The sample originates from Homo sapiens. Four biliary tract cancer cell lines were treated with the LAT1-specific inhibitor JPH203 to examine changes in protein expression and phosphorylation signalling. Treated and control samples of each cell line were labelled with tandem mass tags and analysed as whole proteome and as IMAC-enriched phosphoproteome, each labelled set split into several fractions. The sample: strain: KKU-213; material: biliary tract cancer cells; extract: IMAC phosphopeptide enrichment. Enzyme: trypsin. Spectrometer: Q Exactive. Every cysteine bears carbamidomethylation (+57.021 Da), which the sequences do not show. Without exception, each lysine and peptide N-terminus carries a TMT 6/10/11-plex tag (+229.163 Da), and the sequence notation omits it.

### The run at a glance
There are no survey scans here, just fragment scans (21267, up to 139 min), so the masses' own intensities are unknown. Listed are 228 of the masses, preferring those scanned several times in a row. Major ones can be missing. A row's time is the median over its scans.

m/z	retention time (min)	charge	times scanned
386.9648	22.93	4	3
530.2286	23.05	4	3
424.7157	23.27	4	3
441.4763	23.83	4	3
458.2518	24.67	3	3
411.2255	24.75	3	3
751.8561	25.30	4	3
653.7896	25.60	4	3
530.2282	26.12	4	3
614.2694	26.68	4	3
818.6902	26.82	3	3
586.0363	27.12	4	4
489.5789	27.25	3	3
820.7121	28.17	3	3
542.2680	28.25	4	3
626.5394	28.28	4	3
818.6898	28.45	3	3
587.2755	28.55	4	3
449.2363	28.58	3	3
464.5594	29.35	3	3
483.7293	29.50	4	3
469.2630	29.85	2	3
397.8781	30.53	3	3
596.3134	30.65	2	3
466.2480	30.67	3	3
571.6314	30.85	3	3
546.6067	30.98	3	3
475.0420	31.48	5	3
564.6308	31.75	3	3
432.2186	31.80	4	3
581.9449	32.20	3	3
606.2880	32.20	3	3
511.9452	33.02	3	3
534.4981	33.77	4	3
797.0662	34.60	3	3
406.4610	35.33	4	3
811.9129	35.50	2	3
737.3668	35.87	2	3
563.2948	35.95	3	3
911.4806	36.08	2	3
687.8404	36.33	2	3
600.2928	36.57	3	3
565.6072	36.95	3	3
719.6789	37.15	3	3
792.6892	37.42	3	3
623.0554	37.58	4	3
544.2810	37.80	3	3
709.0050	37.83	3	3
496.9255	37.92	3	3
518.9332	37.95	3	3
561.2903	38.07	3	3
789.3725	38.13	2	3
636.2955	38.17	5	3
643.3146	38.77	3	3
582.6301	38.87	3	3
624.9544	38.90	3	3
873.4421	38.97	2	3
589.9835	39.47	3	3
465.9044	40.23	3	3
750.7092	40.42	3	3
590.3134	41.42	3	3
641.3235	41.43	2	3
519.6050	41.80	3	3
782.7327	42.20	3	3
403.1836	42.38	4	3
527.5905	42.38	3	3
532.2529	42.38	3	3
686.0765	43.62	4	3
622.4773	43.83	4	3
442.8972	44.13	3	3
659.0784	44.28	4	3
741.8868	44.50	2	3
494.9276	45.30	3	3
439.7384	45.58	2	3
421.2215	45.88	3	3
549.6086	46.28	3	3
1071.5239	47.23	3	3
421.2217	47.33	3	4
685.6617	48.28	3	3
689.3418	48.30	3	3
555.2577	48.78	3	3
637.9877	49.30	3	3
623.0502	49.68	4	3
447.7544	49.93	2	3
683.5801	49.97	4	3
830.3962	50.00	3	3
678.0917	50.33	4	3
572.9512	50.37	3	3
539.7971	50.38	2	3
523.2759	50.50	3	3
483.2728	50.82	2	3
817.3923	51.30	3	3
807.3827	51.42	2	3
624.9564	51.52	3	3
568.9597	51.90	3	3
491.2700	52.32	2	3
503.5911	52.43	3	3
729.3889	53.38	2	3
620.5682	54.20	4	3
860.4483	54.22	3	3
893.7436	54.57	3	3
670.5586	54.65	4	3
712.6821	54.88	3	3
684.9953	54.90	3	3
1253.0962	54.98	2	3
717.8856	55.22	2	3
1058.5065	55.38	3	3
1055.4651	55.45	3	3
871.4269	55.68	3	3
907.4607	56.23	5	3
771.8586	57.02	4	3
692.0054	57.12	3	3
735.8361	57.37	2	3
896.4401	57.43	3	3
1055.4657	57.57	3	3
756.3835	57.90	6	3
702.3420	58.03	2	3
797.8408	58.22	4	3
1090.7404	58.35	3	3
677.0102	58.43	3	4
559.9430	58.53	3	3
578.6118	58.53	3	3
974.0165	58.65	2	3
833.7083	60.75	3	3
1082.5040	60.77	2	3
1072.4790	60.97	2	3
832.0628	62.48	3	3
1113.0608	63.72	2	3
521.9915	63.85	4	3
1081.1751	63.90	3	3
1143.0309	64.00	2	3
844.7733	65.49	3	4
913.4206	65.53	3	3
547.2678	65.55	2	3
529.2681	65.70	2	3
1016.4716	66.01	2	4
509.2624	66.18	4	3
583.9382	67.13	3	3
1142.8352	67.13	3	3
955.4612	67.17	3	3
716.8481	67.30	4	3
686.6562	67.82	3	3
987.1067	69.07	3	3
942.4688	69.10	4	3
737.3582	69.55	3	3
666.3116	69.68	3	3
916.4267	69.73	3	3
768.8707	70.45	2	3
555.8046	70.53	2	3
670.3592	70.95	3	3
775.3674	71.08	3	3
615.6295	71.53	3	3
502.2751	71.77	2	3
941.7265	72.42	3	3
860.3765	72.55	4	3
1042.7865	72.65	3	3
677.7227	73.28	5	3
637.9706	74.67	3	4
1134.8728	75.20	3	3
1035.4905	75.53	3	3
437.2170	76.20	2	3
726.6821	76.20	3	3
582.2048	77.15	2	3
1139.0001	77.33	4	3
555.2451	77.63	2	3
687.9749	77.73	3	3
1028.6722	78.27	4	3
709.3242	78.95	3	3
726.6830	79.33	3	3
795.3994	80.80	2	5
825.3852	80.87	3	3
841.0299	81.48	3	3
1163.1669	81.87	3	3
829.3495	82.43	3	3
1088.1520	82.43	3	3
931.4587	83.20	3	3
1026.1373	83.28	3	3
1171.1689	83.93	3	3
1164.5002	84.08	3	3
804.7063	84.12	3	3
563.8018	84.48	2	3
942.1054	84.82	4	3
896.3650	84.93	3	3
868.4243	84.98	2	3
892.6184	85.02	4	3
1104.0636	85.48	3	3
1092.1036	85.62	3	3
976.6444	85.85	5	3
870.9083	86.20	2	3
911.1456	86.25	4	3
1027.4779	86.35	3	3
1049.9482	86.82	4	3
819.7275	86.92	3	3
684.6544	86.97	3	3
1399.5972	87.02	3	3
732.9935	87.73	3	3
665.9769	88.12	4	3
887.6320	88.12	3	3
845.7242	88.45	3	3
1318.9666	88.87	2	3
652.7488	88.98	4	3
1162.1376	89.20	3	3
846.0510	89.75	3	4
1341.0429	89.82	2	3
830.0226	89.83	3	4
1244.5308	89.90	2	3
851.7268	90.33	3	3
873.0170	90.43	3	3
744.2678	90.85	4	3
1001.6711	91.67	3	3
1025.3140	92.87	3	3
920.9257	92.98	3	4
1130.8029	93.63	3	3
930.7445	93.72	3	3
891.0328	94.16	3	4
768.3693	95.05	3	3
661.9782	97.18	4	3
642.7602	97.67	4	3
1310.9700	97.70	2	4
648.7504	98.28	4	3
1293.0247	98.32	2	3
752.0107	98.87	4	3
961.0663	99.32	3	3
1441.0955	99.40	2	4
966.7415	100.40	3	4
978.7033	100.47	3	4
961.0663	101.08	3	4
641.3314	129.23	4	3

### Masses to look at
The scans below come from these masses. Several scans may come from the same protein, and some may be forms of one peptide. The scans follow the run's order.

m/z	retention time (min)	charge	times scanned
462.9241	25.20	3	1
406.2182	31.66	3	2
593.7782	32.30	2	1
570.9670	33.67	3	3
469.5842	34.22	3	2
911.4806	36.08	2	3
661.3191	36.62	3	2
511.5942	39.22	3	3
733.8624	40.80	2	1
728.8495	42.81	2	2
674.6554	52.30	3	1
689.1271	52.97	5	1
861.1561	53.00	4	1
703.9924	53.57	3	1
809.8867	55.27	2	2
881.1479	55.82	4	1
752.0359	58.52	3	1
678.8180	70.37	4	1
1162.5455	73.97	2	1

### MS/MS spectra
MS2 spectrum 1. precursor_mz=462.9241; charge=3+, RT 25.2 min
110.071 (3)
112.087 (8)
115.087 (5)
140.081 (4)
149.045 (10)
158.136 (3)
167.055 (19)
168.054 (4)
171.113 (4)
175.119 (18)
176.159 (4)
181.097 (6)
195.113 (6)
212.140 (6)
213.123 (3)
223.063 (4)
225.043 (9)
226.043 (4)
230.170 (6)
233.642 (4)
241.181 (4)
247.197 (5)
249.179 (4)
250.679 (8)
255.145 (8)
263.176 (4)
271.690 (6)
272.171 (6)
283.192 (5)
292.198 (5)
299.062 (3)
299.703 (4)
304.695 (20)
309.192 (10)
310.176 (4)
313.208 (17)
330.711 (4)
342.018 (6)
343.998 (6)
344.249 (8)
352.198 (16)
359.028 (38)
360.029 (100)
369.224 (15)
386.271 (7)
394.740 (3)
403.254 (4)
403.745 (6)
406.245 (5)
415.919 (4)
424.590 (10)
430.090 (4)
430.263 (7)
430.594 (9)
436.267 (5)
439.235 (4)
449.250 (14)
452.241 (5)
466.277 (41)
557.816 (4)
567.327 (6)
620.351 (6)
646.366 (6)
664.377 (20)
Possible peptides:
1. RRT(ph)PTPPPR - almost certain
Protein: Serine/arginine repetitive matrix protein 1 (SRRM1, Q8IYB3)
Fragment matches: y4 = 466.277, y6 = 664.377, y1 = 175.119, b3-H3PO4²⁺ = 313.208, y3-NH3 = 352.198, y3 = 369.224, y4-NH3 = 449.250, precursor-H3PO4³⁺+i = 430.594, R-NH3 immonium = 112.087, y2-NH3 = 255.145, b1 = 386.271, precursor-H3PO4³⁺ = 430.263, y2 = 272.171, y6-H2O = 646.366, whole tag = 230.170, b2²⁺ = 271.690, y5 = 567.327, b5-H2O²⁺ = 452.241, y4²⁺ = 233.642, b2-NH3²⁺ = 263.176

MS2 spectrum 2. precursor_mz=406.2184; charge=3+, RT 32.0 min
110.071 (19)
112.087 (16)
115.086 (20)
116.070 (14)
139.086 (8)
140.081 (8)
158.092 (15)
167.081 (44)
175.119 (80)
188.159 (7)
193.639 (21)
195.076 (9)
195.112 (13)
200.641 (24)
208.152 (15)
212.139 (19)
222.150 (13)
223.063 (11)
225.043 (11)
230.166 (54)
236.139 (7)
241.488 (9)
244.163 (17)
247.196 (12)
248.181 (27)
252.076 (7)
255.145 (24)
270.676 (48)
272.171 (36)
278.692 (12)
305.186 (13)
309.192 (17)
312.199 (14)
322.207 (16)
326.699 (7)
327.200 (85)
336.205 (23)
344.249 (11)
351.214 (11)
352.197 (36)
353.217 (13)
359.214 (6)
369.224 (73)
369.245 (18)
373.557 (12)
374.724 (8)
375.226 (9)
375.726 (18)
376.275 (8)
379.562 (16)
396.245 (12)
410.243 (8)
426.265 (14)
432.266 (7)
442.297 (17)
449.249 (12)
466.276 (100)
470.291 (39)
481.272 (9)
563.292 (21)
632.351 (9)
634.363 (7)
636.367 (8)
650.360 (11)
Possible peptides:
1. RTPS(ph)PPPR - highly likely
Protein: Serine/arginine repetitive matrix protein 1 (SRRM1, Q8IYB3)
Fragment matches: y4 = 466.276, b4-H3PO4²⁺ = 327.200, y1 = 175.119, y3 = 369.224, b2-NH3 = 470.291, y3-NH3 = 352.197, y2 = 272.171, y2-NH3 = 255.145, b1²⁺ = 193.639, b5-H3PO4²⁺ = 375.726, b2²⁺ = 244.163, R-NH3 immonium = 112.087, y1-NH3 = 158.092, PP internal = 195.112, precursor-H3PO4³⁺ = 373.557, y4-NH3 = 449.249, y3-H2O = 351.214, y6-H3PO4 = 632.351

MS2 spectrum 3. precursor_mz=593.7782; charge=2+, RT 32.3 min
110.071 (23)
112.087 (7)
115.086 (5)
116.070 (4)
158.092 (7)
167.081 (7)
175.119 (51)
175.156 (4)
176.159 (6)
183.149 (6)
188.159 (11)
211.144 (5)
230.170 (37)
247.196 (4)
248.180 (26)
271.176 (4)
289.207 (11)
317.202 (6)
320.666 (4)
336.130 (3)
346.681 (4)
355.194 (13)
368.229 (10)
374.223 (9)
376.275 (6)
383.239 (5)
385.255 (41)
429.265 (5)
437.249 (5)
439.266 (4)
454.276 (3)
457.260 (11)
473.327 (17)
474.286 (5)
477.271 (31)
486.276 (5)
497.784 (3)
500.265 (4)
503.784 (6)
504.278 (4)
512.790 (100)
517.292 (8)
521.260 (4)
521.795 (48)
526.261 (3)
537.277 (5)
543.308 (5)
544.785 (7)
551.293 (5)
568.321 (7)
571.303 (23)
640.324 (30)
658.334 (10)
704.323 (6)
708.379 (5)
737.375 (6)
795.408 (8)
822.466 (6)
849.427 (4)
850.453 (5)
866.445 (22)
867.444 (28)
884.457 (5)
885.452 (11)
Possible peptides:
1. SGM(ox)NS(ph)PLR - almost certain
Protein: Zinc finger protein 148 (ZNF148, Q9UQR1)
Fragment matches: y1 = 175.119, y3 = 385.255, whole tag = 230.170, b4-CH4SO = 571.303, a1 = 289.207, b3-CH4SO = 457.260, y3-NH3 = 368.229, b2 = 374.223, precursor-H3PO4²⁺ = 544.785, y1-NH3 = 158.092, y5-H3PO4 = 568.321, R-NH3 immonium = 112.087, b1 = 317.202, b5-H3PO4 = 704.323, y2-NH3 = 271.176, b3 = 521.260, y4-H3PO4 = 454.276

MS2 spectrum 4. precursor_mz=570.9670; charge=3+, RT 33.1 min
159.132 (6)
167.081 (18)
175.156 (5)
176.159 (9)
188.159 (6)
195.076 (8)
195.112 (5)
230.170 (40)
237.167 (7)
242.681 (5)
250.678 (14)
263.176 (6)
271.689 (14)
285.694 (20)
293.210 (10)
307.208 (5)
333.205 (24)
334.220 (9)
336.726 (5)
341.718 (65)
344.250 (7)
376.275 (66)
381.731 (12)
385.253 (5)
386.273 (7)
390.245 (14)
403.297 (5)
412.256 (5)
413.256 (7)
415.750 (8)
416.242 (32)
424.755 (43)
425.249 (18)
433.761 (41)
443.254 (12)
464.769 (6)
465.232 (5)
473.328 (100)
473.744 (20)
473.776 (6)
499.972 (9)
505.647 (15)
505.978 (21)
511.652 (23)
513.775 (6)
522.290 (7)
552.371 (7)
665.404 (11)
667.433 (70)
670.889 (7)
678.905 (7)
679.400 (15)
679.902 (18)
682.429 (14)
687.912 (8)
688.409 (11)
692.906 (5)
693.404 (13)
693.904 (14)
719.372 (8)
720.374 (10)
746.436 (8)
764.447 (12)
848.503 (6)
Possible peptides:
1. RRAS(ph)PS(ph)PPPK - almost certain
Protein: Serine/arginine repetitive matrix protein 1 (SRRM1, Q8IYB3)
Fragment matches: y2 = 473.328, y4 = 667.433, y1 = 376.275, b4-H3PO4²⁺ = 341.718, whole tag = 230.170, b6-H3PO4²⁺ = 473.744, y3²⁺ = 285.694, b2²⁺ = 271.689, b4-H3PO4 = 682.429, b5-H3PO4²⁺ = 390.245, y4²⁺ = 334.220, y2²⁺ = 237.167, b1 = 386.273, y3-H2O = 552.371, b2-NH3²⁺ = 263.176, b3²⁺ = 307.208, PP internal = 195.112

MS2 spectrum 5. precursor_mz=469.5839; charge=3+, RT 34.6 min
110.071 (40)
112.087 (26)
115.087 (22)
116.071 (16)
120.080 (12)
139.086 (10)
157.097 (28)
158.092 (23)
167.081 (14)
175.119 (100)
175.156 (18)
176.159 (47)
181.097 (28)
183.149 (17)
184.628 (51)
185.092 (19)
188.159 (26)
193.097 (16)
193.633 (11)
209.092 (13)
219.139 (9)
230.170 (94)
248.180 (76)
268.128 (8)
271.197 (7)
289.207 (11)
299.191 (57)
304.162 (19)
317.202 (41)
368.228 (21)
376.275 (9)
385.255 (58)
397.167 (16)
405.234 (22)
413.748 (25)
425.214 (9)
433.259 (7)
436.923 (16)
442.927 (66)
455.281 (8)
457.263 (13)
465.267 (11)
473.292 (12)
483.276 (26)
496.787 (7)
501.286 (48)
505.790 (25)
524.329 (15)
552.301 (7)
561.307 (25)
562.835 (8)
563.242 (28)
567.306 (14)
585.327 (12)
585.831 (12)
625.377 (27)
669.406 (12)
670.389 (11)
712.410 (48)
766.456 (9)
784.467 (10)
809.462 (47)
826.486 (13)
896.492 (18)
Possible peptides:
1. S(ph)PSPSTRPIR - almost certain
Protein: Serine/arginine repetitive matrix protein 1 (SRRM1, Q8IYB3)
Fragment matches: y1 = 175.119, whole tag = 230.170, y3 = 385.255, y6-NH3 = 712.410, y7-NH3 = 809.462, b3-H2O = 563.242, y5-NH3 = 625.377, b3-H3PO4 = 483.276, R-NH3 immonium = 112.087, y7²⁺ = 413.748, y9²⁺ = 505.790, y1-NH3 = 158.092, y7-NH3²⁺ = 405.234, y3-NH3 = 368.228, y8-NH3 = 896.492, b1 = 397.167, precursor-H3PO4³⁺ = 436.923, y4-NH3 = 524.329, y8²⁺ = 457.263, y7 = 826.486, y9-H2O²⁺ = 496.787

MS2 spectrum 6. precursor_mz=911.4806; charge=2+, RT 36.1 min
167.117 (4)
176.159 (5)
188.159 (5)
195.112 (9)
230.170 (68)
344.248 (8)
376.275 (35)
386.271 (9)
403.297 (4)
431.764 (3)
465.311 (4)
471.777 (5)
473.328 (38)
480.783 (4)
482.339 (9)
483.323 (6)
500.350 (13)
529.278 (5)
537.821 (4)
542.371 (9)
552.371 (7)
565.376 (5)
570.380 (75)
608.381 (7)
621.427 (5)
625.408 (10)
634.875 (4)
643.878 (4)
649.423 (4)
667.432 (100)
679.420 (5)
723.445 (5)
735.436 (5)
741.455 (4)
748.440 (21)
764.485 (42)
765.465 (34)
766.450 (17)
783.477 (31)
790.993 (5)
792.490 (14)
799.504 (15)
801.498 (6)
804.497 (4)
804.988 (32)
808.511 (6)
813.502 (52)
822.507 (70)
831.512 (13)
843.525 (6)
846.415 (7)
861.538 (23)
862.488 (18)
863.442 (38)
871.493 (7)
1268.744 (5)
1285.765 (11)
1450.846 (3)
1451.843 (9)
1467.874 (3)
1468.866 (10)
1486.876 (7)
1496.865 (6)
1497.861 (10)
Possible peptides:
1. RRT(ph)AS(ph)PPPPPK - almost certain
Protein: Serine/arginine repetitive matrix protein 1 (SRRM1, Q8IYB3)
Fragment matches: y4 = 667.432, y3 = 570.380, whole tag = 230.170, y5 = 764.485, b5-H3PO4 = 863.442, y2 = 473.328, y1 = 376.275, y6 = 861.538, precursor-H3PO4²⁺ = 862.488, b3-H3PO4 = 625.408, b1 = 386.271, b2 = 542.371, y3-H2O = 552.371, b7-H3PO4²⁺ = 529.278, y4-H2O = 649.423

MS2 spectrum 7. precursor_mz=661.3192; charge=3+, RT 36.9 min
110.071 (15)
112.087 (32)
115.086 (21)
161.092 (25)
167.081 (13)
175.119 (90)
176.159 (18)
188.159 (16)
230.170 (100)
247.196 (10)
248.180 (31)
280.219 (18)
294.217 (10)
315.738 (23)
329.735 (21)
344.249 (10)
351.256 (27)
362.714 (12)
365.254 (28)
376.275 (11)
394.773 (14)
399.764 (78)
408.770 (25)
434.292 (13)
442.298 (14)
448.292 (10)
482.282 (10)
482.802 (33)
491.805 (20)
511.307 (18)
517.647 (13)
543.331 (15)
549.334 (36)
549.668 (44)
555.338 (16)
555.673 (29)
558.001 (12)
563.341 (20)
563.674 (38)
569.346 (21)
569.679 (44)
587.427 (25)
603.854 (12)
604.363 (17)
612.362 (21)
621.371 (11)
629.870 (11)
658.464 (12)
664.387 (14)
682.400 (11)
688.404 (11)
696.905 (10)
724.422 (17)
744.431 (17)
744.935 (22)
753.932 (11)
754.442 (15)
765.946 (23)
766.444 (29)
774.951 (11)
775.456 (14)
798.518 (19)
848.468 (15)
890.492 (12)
Possible peptides:
1. KAAS(ph)PS(ph)PQS(ph)VRR - almost certain
Protein: Serine/arginine repetitive matrix protein 1 (SRRM1, Q8IYB3)
Fragment matches: whole tag = 230.170, y1 = 175.119, b4-H3PO4²⁺ = 399.764, R-NH3 immonium = 112.087, b3²⁺ = 365.254, b1 = 587.427, b2²⁺ = 329.735, b4-H3PO4 = 798.518, y6-H3PO4 = 724.422, y6-H3PO4²⁺ = 362.714, b2 = 658.464, b5-H3PO4²⁺ = 448.292, b1²⁺ = 294.217

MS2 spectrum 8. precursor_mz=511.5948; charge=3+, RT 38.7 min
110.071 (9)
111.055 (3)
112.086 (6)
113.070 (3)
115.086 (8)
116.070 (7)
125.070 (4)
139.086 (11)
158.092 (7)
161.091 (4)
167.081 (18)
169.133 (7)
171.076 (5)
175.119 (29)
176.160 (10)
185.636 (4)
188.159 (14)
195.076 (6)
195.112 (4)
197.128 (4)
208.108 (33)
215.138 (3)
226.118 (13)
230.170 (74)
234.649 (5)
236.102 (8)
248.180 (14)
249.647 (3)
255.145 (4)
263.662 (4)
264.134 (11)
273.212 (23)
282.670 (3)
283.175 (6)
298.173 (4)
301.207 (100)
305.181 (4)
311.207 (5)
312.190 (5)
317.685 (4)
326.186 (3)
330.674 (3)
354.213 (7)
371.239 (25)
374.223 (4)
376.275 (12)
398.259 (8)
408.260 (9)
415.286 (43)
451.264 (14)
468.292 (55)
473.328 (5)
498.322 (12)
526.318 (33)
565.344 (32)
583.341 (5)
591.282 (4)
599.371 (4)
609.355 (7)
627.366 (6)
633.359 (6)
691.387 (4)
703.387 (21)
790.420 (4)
Possible peptides:
1. APQTSSS(ph)PPPVR - highly likely
2. APQTSS(ph)SPPPVR - less likely
Localization is not certain.
Protein: Serine/arginine repetitive matrix protein 1 (SRRM1, Q8IYB3)
Fragment matches (best match): b1 = 301.207, whole tag = 230.170, y4 = 468.292, b3 = 526.318, y5 = 565.344, y1 = 175.119, y3 = 371.239, a1 = 273.212, y4-NH3 = 451.264, PQ internal = 226.118, a3 = 498.322, b2 = 398.259, y3-NH3 = 354.213, y1-NH3 = 158.092, b4-H2O = 609.355, PV-CO internal = 169.133, R-NH3 immonium = 112.086, y5²⁺ = 283.175, b4 = 627.366, y4²⁺ = 234.649, PV internal = 197.128, y6-H3PO4²⁺ = 317.685, PP internal = 195.112, a4 = 599.371

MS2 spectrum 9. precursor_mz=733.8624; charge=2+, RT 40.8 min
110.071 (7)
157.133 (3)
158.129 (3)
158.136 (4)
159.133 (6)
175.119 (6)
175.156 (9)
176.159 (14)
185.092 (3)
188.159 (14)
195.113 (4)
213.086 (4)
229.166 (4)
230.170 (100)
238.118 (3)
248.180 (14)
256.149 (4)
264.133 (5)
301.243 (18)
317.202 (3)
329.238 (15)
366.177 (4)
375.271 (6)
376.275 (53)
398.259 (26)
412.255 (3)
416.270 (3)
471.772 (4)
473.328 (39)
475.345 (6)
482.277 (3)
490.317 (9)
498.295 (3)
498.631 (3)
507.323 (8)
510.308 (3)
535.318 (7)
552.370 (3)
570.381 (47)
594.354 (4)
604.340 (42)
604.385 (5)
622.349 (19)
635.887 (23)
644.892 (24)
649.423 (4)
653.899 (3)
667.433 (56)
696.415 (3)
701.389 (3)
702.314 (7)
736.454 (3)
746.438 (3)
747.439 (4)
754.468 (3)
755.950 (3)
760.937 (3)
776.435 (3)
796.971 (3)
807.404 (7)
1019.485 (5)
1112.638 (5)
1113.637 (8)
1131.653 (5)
Possible peptides:
1. VS(ph)HS(ph)PPPK - almost certain
Protein: Serine/arginine repetitive matrix protein 1 (SRRM1, Q8IYB3)
Fragment matches: whole tag = 230.170, y4 = 667.433, y1 = 376.275, y3 = 570.381, y2 = 473.328, b2-H3PO4 = 398.259, a1 = 301.243, b1 = 329.238, b4-H3PO4 = 702.314, H immonium = 110.071, b3-H3PO4 = 535.318, y4-H2O = 649.423, y5-H3PO4 = 736.454, y3-H2O = 552.370

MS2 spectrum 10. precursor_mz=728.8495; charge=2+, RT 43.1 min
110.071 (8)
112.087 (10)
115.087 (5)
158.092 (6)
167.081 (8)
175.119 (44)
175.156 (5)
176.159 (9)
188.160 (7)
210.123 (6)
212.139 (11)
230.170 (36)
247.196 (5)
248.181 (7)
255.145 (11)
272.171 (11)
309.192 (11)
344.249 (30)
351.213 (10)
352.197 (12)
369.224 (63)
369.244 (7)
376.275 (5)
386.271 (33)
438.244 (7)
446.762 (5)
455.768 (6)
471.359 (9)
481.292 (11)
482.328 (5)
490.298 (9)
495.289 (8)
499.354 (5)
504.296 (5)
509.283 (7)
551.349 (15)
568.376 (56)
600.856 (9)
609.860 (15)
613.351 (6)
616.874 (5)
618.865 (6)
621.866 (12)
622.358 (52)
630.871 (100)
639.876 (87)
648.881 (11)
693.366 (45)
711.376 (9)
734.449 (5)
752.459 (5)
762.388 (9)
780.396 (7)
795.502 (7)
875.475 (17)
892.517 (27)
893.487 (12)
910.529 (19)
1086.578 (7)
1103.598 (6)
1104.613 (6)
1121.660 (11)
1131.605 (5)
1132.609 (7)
Possible peptides:
1. RLS(ph)PSAS(ph)PPR - highly likely
Protein: Serine/arginine repetitive matrix protein 1 (SRRM1, Q8IYB3)
Fragment matches: y3 = 369.224, b3-H3PO4 = 568.376, y7-H3PO4 = 693.366, y1 = 175.119, whole tag = 230.170, b1 = 386.271, y3-NH3 = 352.197, y2-NH3 = 255.145, y2 = 272.171, R-NH3 immonium = 112.087, y3-H2O = 351.213, a2 = 471.359, y4-H3PO4 = 438.244, y5-H3PO4 = 509.283, y1-NH3 = 158.092, b2 = 499.354, b2-NH3 = 482.328, b5-H3PO4 = 752.459

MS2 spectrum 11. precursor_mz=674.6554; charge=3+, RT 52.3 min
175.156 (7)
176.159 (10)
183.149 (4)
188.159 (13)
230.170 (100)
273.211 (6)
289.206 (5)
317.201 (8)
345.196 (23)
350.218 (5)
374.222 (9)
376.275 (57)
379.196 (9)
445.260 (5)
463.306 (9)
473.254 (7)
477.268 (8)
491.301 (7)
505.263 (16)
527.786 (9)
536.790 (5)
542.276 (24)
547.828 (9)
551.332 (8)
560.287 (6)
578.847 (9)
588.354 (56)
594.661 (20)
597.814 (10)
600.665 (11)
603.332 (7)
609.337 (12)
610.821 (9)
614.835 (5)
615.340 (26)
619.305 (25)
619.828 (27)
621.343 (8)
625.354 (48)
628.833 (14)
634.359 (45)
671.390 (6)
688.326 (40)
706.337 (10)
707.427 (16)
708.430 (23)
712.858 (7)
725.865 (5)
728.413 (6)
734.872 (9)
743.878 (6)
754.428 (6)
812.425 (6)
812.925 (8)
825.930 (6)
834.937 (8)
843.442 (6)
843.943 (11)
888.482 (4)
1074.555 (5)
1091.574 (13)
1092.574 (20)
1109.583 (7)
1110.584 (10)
Possible peptides:
1. SGMNSPLRT(ph)T(ph)PDK - about even
2. SGMNS(ph)PLRTT(ph)PDK - about even
Localization is not certain.
Protein: Zinc finger protein 148 (ZNF148, Q9UQR1)
Fragment matches (best match): whole tag = 230.170, y1 = 376.275, y3 = 588.354, b5-H2O = 688.326, b4 = 619.305, b3 = 505.263, b5 = 706.337, b2 = 374.222, b8-H2O²⁺ = 527.786, a3 = 477.268, b1 = 317.201, y2 = 491.301, y4-H3PO4 = 671.390, b8²⁺ = 536.790, a1 = 289.206

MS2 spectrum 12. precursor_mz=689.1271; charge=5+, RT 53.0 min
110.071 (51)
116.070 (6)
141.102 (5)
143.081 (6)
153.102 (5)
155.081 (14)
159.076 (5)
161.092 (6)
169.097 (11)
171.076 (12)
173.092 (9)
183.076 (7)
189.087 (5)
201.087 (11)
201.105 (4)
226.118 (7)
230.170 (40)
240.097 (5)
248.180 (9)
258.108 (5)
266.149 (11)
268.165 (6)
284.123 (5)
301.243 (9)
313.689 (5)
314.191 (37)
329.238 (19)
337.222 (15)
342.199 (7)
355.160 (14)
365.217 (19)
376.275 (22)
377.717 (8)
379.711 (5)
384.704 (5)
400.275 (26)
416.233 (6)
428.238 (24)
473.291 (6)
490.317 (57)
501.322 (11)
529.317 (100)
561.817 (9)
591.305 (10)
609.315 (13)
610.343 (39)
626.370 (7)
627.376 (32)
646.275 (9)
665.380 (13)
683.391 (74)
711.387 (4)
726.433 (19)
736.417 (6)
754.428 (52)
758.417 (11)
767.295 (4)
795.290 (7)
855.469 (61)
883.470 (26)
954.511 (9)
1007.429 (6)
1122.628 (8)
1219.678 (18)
Possible peptides:
1. VAEPGAEATS(ph)STGEESGSEHPPAVPMHNK - less likely
2. VAEPGAEAT(ph)SSTGEESGSEHPPAVPMHNK - less likely
3. VAEPGAEATSSTGEES(ph)GSEHPPAVPMHNK - less likely
4. VAEPGAEATSS(ph)TGEESGSEHPPAVPMHNK - less likely
Localization is not certain.
Protein: Ribosomal RNA processing protein 1 homolog B (RRP1B, Q14684), if the peptide is right
Fragment matches (best match): b3 = 529.317, b5 = 683.391, y5 = 855.469, y2 = 490.317, b6 = 754.428, H immonium = 110.071, whole tag = 230.170, y9²⁺ = 610.343, y3²⁺ = 314.191, y3 = 627.376, b2 = 400.275, b7 = 883.470, y5²⁺ = 428.238, y1 = 376.275, PPAV internal = 365.217, b1 = 329.238, a6 = 726.433, y9 = 1219.678, AEPG internal = 355.160, PG internal = 155.081, b5-H2O = 665.380, ST-H2O internal = 171.076, y4 = 758.417, PPA internal = 266.149, PA internal = 169.097, AE internal = 201.087, a3 = 501.322, AT internal = 173.092, b8 = 954.511, a1 = 301.243, y8²⁺ = 561.817, y8 = 1122.628, PGA internal = 226.118, AE-H2O internal = 183.076, b4 = 626.370, PAV internal = 268.165, y2-NH3 = 473.291, ST-CO internal = 161.092, b6-H2O = 736.417, TG internal = 159.076, PA-CO internal = 141.102, GAE internal = 258.108, GAE-H2O internal = 240.097, y4²⁺ = 379.711, EPG internal = 284.123, ST internal = 189.087

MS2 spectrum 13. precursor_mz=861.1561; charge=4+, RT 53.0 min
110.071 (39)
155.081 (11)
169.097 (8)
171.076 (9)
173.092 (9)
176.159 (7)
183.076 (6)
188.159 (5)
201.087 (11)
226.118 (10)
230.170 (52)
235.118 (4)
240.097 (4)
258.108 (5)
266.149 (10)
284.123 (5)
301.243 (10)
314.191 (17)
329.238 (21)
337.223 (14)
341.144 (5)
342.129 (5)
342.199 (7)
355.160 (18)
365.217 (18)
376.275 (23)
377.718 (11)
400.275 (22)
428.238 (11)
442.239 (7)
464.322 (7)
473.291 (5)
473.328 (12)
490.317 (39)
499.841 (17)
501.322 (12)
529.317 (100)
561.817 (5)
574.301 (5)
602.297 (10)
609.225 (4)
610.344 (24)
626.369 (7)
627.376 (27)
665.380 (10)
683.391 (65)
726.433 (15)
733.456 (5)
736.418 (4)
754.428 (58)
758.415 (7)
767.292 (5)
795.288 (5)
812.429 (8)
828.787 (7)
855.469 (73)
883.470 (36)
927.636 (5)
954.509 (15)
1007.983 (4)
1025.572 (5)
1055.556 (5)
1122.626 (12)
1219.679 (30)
Possible peptides:
1. VAEPGAEATS(ph)STGEESGSEHPPAVPMHNK - less likely
2. VAEPGAEATSSTGEES(ph)GSEHPPAVPMHNK - less likely
3. VAEPGAEATSS(ph)TGEESGSEHPPAVPMHNK - less likely
4. VAEPGAEATSSTGEESGS(ph)EHPPAVPMHNK - less likely
Localization is not certain.
Protein: Ribosomal RNA processing protein 1 homolog B (RRP1B, Q14684)
Fragment matches (best match): b3 = 529.317, y5 = 855.469, b5 = 683.391, b6 = 754.428, whole tag = 230.170, H immonium = 110.071, y2 = 490.317, b7 = 883.470, y9 = 1219.679, y3 = 627.376, y9²⁺ = 610.344, y1 = 376.275, b2 = 400.275, b1 = 329.238, AEPG internal = 355.160, PPAV internal = 365.217, y3²⁺ = 314.191, a6 = 726.433, b8 = 954.509, y8 = 1122.626, a3 = 501.322, AE internal = 201.087, y5²⁺ = 428.238, PG internal = 155.081, b5-H2O = 665.380, PPA internal = 266.149, PGA internal = 226.118, a1 = 301.243, AT internal = 173.092, PA internal = 169.097, y4 = 758.415, b4 = 626.369, AE-H2O internal = 183.076, y8²⁺ = 561.817, y2-NH3 = 473.291, y7 = 1025.572, GAE internal = 258.108, EPG internal = 284.123, b9 = 1055.556, HP internal = 235.118, y17-NH3²⁺ = 1007.983, b6-H2O = 736.418, GAE-H2O internal = 240.097

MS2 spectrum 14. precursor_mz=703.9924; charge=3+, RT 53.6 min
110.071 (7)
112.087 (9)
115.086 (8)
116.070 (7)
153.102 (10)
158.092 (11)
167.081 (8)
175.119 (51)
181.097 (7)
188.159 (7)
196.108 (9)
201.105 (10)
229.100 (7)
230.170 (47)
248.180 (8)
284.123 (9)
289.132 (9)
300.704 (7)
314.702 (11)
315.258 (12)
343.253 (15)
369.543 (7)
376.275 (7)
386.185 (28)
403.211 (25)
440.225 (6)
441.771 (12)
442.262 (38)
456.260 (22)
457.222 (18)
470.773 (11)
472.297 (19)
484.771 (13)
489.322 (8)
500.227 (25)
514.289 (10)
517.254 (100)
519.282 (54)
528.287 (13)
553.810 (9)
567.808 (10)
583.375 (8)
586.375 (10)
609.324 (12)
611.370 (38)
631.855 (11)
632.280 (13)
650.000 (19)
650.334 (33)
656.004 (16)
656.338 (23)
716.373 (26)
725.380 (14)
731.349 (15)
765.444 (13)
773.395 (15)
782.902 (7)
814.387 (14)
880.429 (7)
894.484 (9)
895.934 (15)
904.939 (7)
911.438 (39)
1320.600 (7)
Possible peptides:
1. IERPGEGS(ph)PM(ox)VDNPMR - almost certain
Protein: E3 ubiquitin-protein ligase UHRF1 (UHRF1, Q96T88)
Fragment matches: y4 = 517.254, b8-H3PO4²⁺ = 519.282, y1 = 175.119, whole tag = 230.170, y8-CH4SO = 911.438, b3-NH3 = 611.370, y3-NH3 = 386.185, y3 = 403.211, y4-NH3 = 500.227, b6²⁺ = 456.260, b2 = 472.297, b1 = 343.253, y6 = 731.349, y7-CH4SO = 814.387, b5-NH3 = 765.444, y5 = 632.280, b7²⁺ = 484.771, a1 = 315.258, b3²⁺ = 314.702, y1-NH3 = 158.092, PM-CO internal = 201.105, b9-H3PO4²⁺ = 567.808, y2-NH3 = 289.132, R-NH3 immonium = 112.087, b6-NH3 = 894.484, PGE internal = 284.123, PM internal = 229.100, ERPG internal = 440.225

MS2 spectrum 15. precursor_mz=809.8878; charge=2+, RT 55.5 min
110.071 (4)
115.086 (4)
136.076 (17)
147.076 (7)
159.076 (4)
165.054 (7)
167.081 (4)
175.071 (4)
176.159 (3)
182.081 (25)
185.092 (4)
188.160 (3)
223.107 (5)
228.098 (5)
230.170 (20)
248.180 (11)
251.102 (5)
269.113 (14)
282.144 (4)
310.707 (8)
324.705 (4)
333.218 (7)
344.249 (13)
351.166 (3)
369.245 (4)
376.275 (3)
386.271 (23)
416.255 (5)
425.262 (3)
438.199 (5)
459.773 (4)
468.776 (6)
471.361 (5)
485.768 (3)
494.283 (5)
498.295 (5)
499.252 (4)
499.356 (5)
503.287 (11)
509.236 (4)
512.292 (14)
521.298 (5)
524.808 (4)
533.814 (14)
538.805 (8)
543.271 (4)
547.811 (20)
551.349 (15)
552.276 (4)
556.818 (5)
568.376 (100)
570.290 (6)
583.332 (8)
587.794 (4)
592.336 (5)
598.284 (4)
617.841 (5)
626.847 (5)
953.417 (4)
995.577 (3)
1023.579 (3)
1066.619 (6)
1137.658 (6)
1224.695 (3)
Possible peptides: no reliable match

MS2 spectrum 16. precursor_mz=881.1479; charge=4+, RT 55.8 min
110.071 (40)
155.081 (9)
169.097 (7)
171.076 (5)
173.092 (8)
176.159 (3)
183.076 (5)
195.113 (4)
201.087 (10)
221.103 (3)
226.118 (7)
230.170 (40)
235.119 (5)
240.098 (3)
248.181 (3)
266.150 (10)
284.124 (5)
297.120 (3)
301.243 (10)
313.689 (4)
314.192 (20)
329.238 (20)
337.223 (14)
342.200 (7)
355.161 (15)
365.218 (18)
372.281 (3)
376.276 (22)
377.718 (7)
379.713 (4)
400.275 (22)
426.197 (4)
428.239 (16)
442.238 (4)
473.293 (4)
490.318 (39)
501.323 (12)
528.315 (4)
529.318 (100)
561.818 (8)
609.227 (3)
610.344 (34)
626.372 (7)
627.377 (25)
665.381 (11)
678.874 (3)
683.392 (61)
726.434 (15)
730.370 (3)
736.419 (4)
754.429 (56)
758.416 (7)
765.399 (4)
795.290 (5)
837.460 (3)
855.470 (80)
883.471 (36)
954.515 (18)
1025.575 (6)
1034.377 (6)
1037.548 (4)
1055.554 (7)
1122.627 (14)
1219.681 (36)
Possible peptides:
1. VAEPGAEATSS(ph)TGEES(ph)GSEHPPAVPMHNK - less likely
2. VAEPGAEATS(ph)S(ph)TGEESGSEHPPAVPMHNK - less likely
3. VAEPGAEATS(ph)STGEES(ph)GSEHPPAVPMHNK - less likely
4. VAEPGAEATSS(ph)TGEESGS(ph)EHPPAVPMHNK - less likely
Localization is not certain.
Protein: Ribosomal RNA processing protein 1 homolog B (RRP1B, Q14684), if the peptide is right
Fragment matches (best match): b3 = 529.318, y5 = 855.470, b5 = 683.392, b6 = 754.429, H immonium = 110.071, whole tag = 230.170, y2 = 490.318, y9 = 1219.681, b7 = 883.471, y9²⁺ = 610.344, y3 = 627.377, y1 = 376.276, b2 = 400.275, y3²⁺ = 314.192, b1 = 329.238, PPAV internal = 365.218, b8 = 954.515, y5²⁺ = 428.239, AEPG internal = 355.161, a6 = 726.434, y8 = 1122.627, a3 = 501.323, b5-H2O = 665.381, a1 = 301.243, PPA internal = 266.150, AE internal = 201.087, PG internal = 155.081, y8²⁺ = 561.818, AT internal = 173.092, PGA internal = 226.118, b9 = 1055.554, PA internal = 169.097, b4 = 626.372, y4 = 758.416, y7 = 1025.575, EPG internal = 284.124, AE-H2O internal = 183.076, HP internal = 235.119, PP internal = 195.113, y2-NH3 = 473.293, PGAEA internal = 426.197, b9-H2O = 1037.548, b6-H2O = 736.419, y4²⁺ = 379.713, a2 = 372.281, y10²⁺ = 678.874

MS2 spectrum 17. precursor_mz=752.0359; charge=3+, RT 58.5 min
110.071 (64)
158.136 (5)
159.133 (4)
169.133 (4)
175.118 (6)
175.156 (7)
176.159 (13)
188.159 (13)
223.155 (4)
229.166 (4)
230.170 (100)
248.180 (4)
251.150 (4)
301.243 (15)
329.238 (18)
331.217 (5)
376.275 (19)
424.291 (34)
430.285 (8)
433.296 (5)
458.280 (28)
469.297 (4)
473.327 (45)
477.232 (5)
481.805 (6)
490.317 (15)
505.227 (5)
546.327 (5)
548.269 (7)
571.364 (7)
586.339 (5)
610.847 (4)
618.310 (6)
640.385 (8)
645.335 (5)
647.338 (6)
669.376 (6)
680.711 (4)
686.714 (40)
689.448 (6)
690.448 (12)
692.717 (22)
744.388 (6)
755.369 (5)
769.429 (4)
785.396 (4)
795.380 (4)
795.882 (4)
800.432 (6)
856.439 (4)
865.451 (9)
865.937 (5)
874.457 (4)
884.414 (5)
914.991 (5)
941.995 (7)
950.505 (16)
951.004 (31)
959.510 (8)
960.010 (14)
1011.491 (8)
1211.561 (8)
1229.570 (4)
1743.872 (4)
Possible peptides:
1. VELS(ph)ES(ph)EEDKGGK - almost certain
Protein: Serine/arginine repetitive matrix protein 1 (SRRM1, Q8IYB3)
Fragment matches: whole tag = 230.170, y4²⁺ = 424.291, b2 = 458.280, y1 = 376.275, b1 = 329.238, a1 = 301.243, y3 = 490.317, b4-H3PO4 = 640.385, a2 = 430.285, b3 = 571.364, y5²⁺ = 481.805, y6²⁺ = 546.327, y2 = 433.296, b5-H3PO4 = 769.429, y7²⁺ = 610.847

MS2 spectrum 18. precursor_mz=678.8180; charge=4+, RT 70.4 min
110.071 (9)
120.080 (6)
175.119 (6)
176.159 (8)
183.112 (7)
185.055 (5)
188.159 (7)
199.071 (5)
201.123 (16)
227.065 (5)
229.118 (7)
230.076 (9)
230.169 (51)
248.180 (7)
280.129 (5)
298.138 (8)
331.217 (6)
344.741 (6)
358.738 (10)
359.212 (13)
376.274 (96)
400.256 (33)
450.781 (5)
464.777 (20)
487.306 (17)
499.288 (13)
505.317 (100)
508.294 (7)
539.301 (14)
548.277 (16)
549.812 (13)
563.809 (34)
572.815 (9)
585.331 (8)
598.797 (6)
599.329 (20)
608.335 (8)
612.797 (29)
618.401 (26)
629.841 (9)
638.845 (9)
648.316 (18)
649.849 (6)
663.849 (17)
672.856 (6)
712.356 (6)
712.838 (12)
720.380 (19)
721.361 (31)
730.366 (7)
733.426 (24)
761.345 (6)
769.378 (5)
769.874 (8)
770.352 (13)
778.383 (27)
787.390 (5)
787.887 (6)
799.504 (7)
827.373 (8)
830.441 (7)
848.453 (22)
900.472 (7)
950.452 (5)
Possible peptides:
1. KET(ph)ES(ph)EAEDNLDDLEK - almost certain
Protein: Serine/arginine repetitive matrix protein 1 (SRRM1, Q8IYB3)
Fragment matches: y2 = 505.317, y1 = 376.274, whole tag = 230.169, b3-H3PO4²⁺ = 400.256, b6-H3PO4²⁺ = 612.797, y3 = 618.401, y4 = 733.426, y5 = 848.453, b4-H3PO4²⁺ = 464.777, b7-H3PO4²⁺ = 648.316, y2-H2O = 487.306, b5-H3PO4²⁺ = 548.277, LD-CO internal = 201.123, b9-H3PO4²⁺ = 770.352, b8-H3PO4²⁺ = 712.838, b2²⁺ = 358.738, DN internal = 230.076, b10-H3PO4²⁺ = 827.373, b3-H3PO4 = 799.504, LD internal = 229.118, y5-H2O = 830.441

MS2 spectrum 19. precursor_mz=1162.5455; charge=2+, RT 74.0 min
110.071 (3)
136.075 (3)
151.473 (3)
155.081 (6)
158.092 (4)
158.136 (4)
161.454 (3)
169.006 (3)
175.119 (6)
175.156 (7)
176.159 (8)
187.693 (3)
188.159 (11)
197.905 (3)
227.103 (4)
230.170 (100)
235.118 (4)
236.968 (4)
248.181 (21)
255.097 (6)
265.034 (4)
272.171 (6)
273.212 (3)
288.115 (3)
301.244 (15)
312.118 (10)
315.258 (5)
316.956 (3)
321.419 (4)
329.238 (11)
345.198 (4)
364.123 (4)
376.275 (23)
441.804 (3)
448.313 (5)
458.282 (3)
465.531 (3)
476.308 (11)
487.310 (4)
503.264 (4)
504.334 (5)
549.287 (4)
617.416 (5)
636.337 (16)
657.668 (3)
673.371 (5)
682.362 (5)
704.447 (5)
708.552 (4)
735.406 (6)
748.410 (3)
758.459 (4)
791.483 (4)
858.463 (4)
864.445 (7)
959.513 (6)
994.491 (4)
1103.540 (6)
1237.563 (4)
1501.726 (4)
Possible peptides:
1. VFCVEEEDS(ph)ESSLQK - highly likely
Protein: Ribosomal RNA processing protein 1 homolog B (RRP1B, Q14684)
Fragment matches: whole tag = 230.170, y1 = 376.275, b3 = 636.337, a1 = 301.244, b2 = 476.308, b1 = 329.238, b5 = 864.445, b4 = 735.406, y2 = 504.334, a2 = 448.313, y3 = 617.416, y4 = 704.447, y5 = 791.483, b8 = 1237.563, y2-NH3 = 487.310

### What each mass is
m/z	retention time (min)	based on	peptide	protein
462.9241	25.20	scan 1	RRT(ph)PTPPPR	SRRM1
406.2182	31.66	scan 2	RTPS(ph)PPPR	SRRM1
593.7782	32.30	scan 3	SGM(ox)NS(ph)PLR	ZNF148
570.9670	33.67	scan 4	RRAS(ph)PS(ph)PPPK	SRRM1
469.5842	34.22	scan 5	S(ph)PSPSTRPIR	SRRM1
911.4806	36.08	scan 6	RRT(ph)AS(ph)PPPPPK	SRRM1
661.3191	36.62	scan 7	KAAS(ph)PS(ph)PQS(ph)VRR	SRRM1
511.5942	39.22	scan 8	APQTSSS(ph)PPPVR (site uncertain)	SRRM1
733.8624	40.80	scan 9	VS(ph)HS(ph)PPPK	SRRM1
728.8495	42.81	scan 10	RLS(ph)PSAS(ph)PPR	SRRM1
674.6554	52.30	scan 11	SGMNSPLRT(ph)T(ph)PDK (site uncertain)	ZNF148
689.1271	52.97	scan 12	VAEPGAEATS(ph)STGEESGSEHPPAVPMHNK (only a guess)	RRP1B, if the peptide is right
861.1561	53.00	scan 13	VAEPGAEATS(ph)STGEESGSEHPPAVPMHNK (site uncertain)	RRP1B
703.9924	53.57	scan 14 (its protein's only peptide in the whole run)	IERPGEGS(ph)PM(ox)VDNPMR	UHRF1 (rests on one peptide)
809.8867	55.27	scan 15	unassigned	-
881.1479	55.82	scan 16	VAEPGAEATSS(ph)TGEES(ph)GSEHPPAVPMHNK (only a guess)	RRP1B, if the peptide is right
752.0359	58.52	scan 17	VELS(ph)ES(ph)EEDKGGK	SRRM1
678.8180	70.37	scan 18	KET(ph)ES(ph)EAEDNLDDLEK	SRRM1
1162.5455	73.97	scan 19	VFCVEEEDS(ph)ESSLQK	RRP1B

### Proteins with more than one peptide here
- Scans 1, 2, 4, 5, 6, 7, 8, 9, 10, 17 and 18: 11 peptides of Serine/arginine repetitive matrix protein 1 (SRRM1, Q8IYB3). These scans cover residues 387-396, 460-472, 570-578, 580-587, 612-632, 635-642, 690-701, 713-722, 735-746 and 870-885 of its 904 residues.
- Scans 3 and 11: 2 peptides of Zinc finger protein 148 (ZNF148, Q9UQR1). These scans cover residues 661-673 of its 794 residues.
- Scans 13 and 19: 2 peptides of Ribosomal RNA processing protein 1 homolog B (RRP1B, Q14684). These scans cover residues 384-398 and 443-471 of its 758 residues. Scans 12 and 16 may belong here too.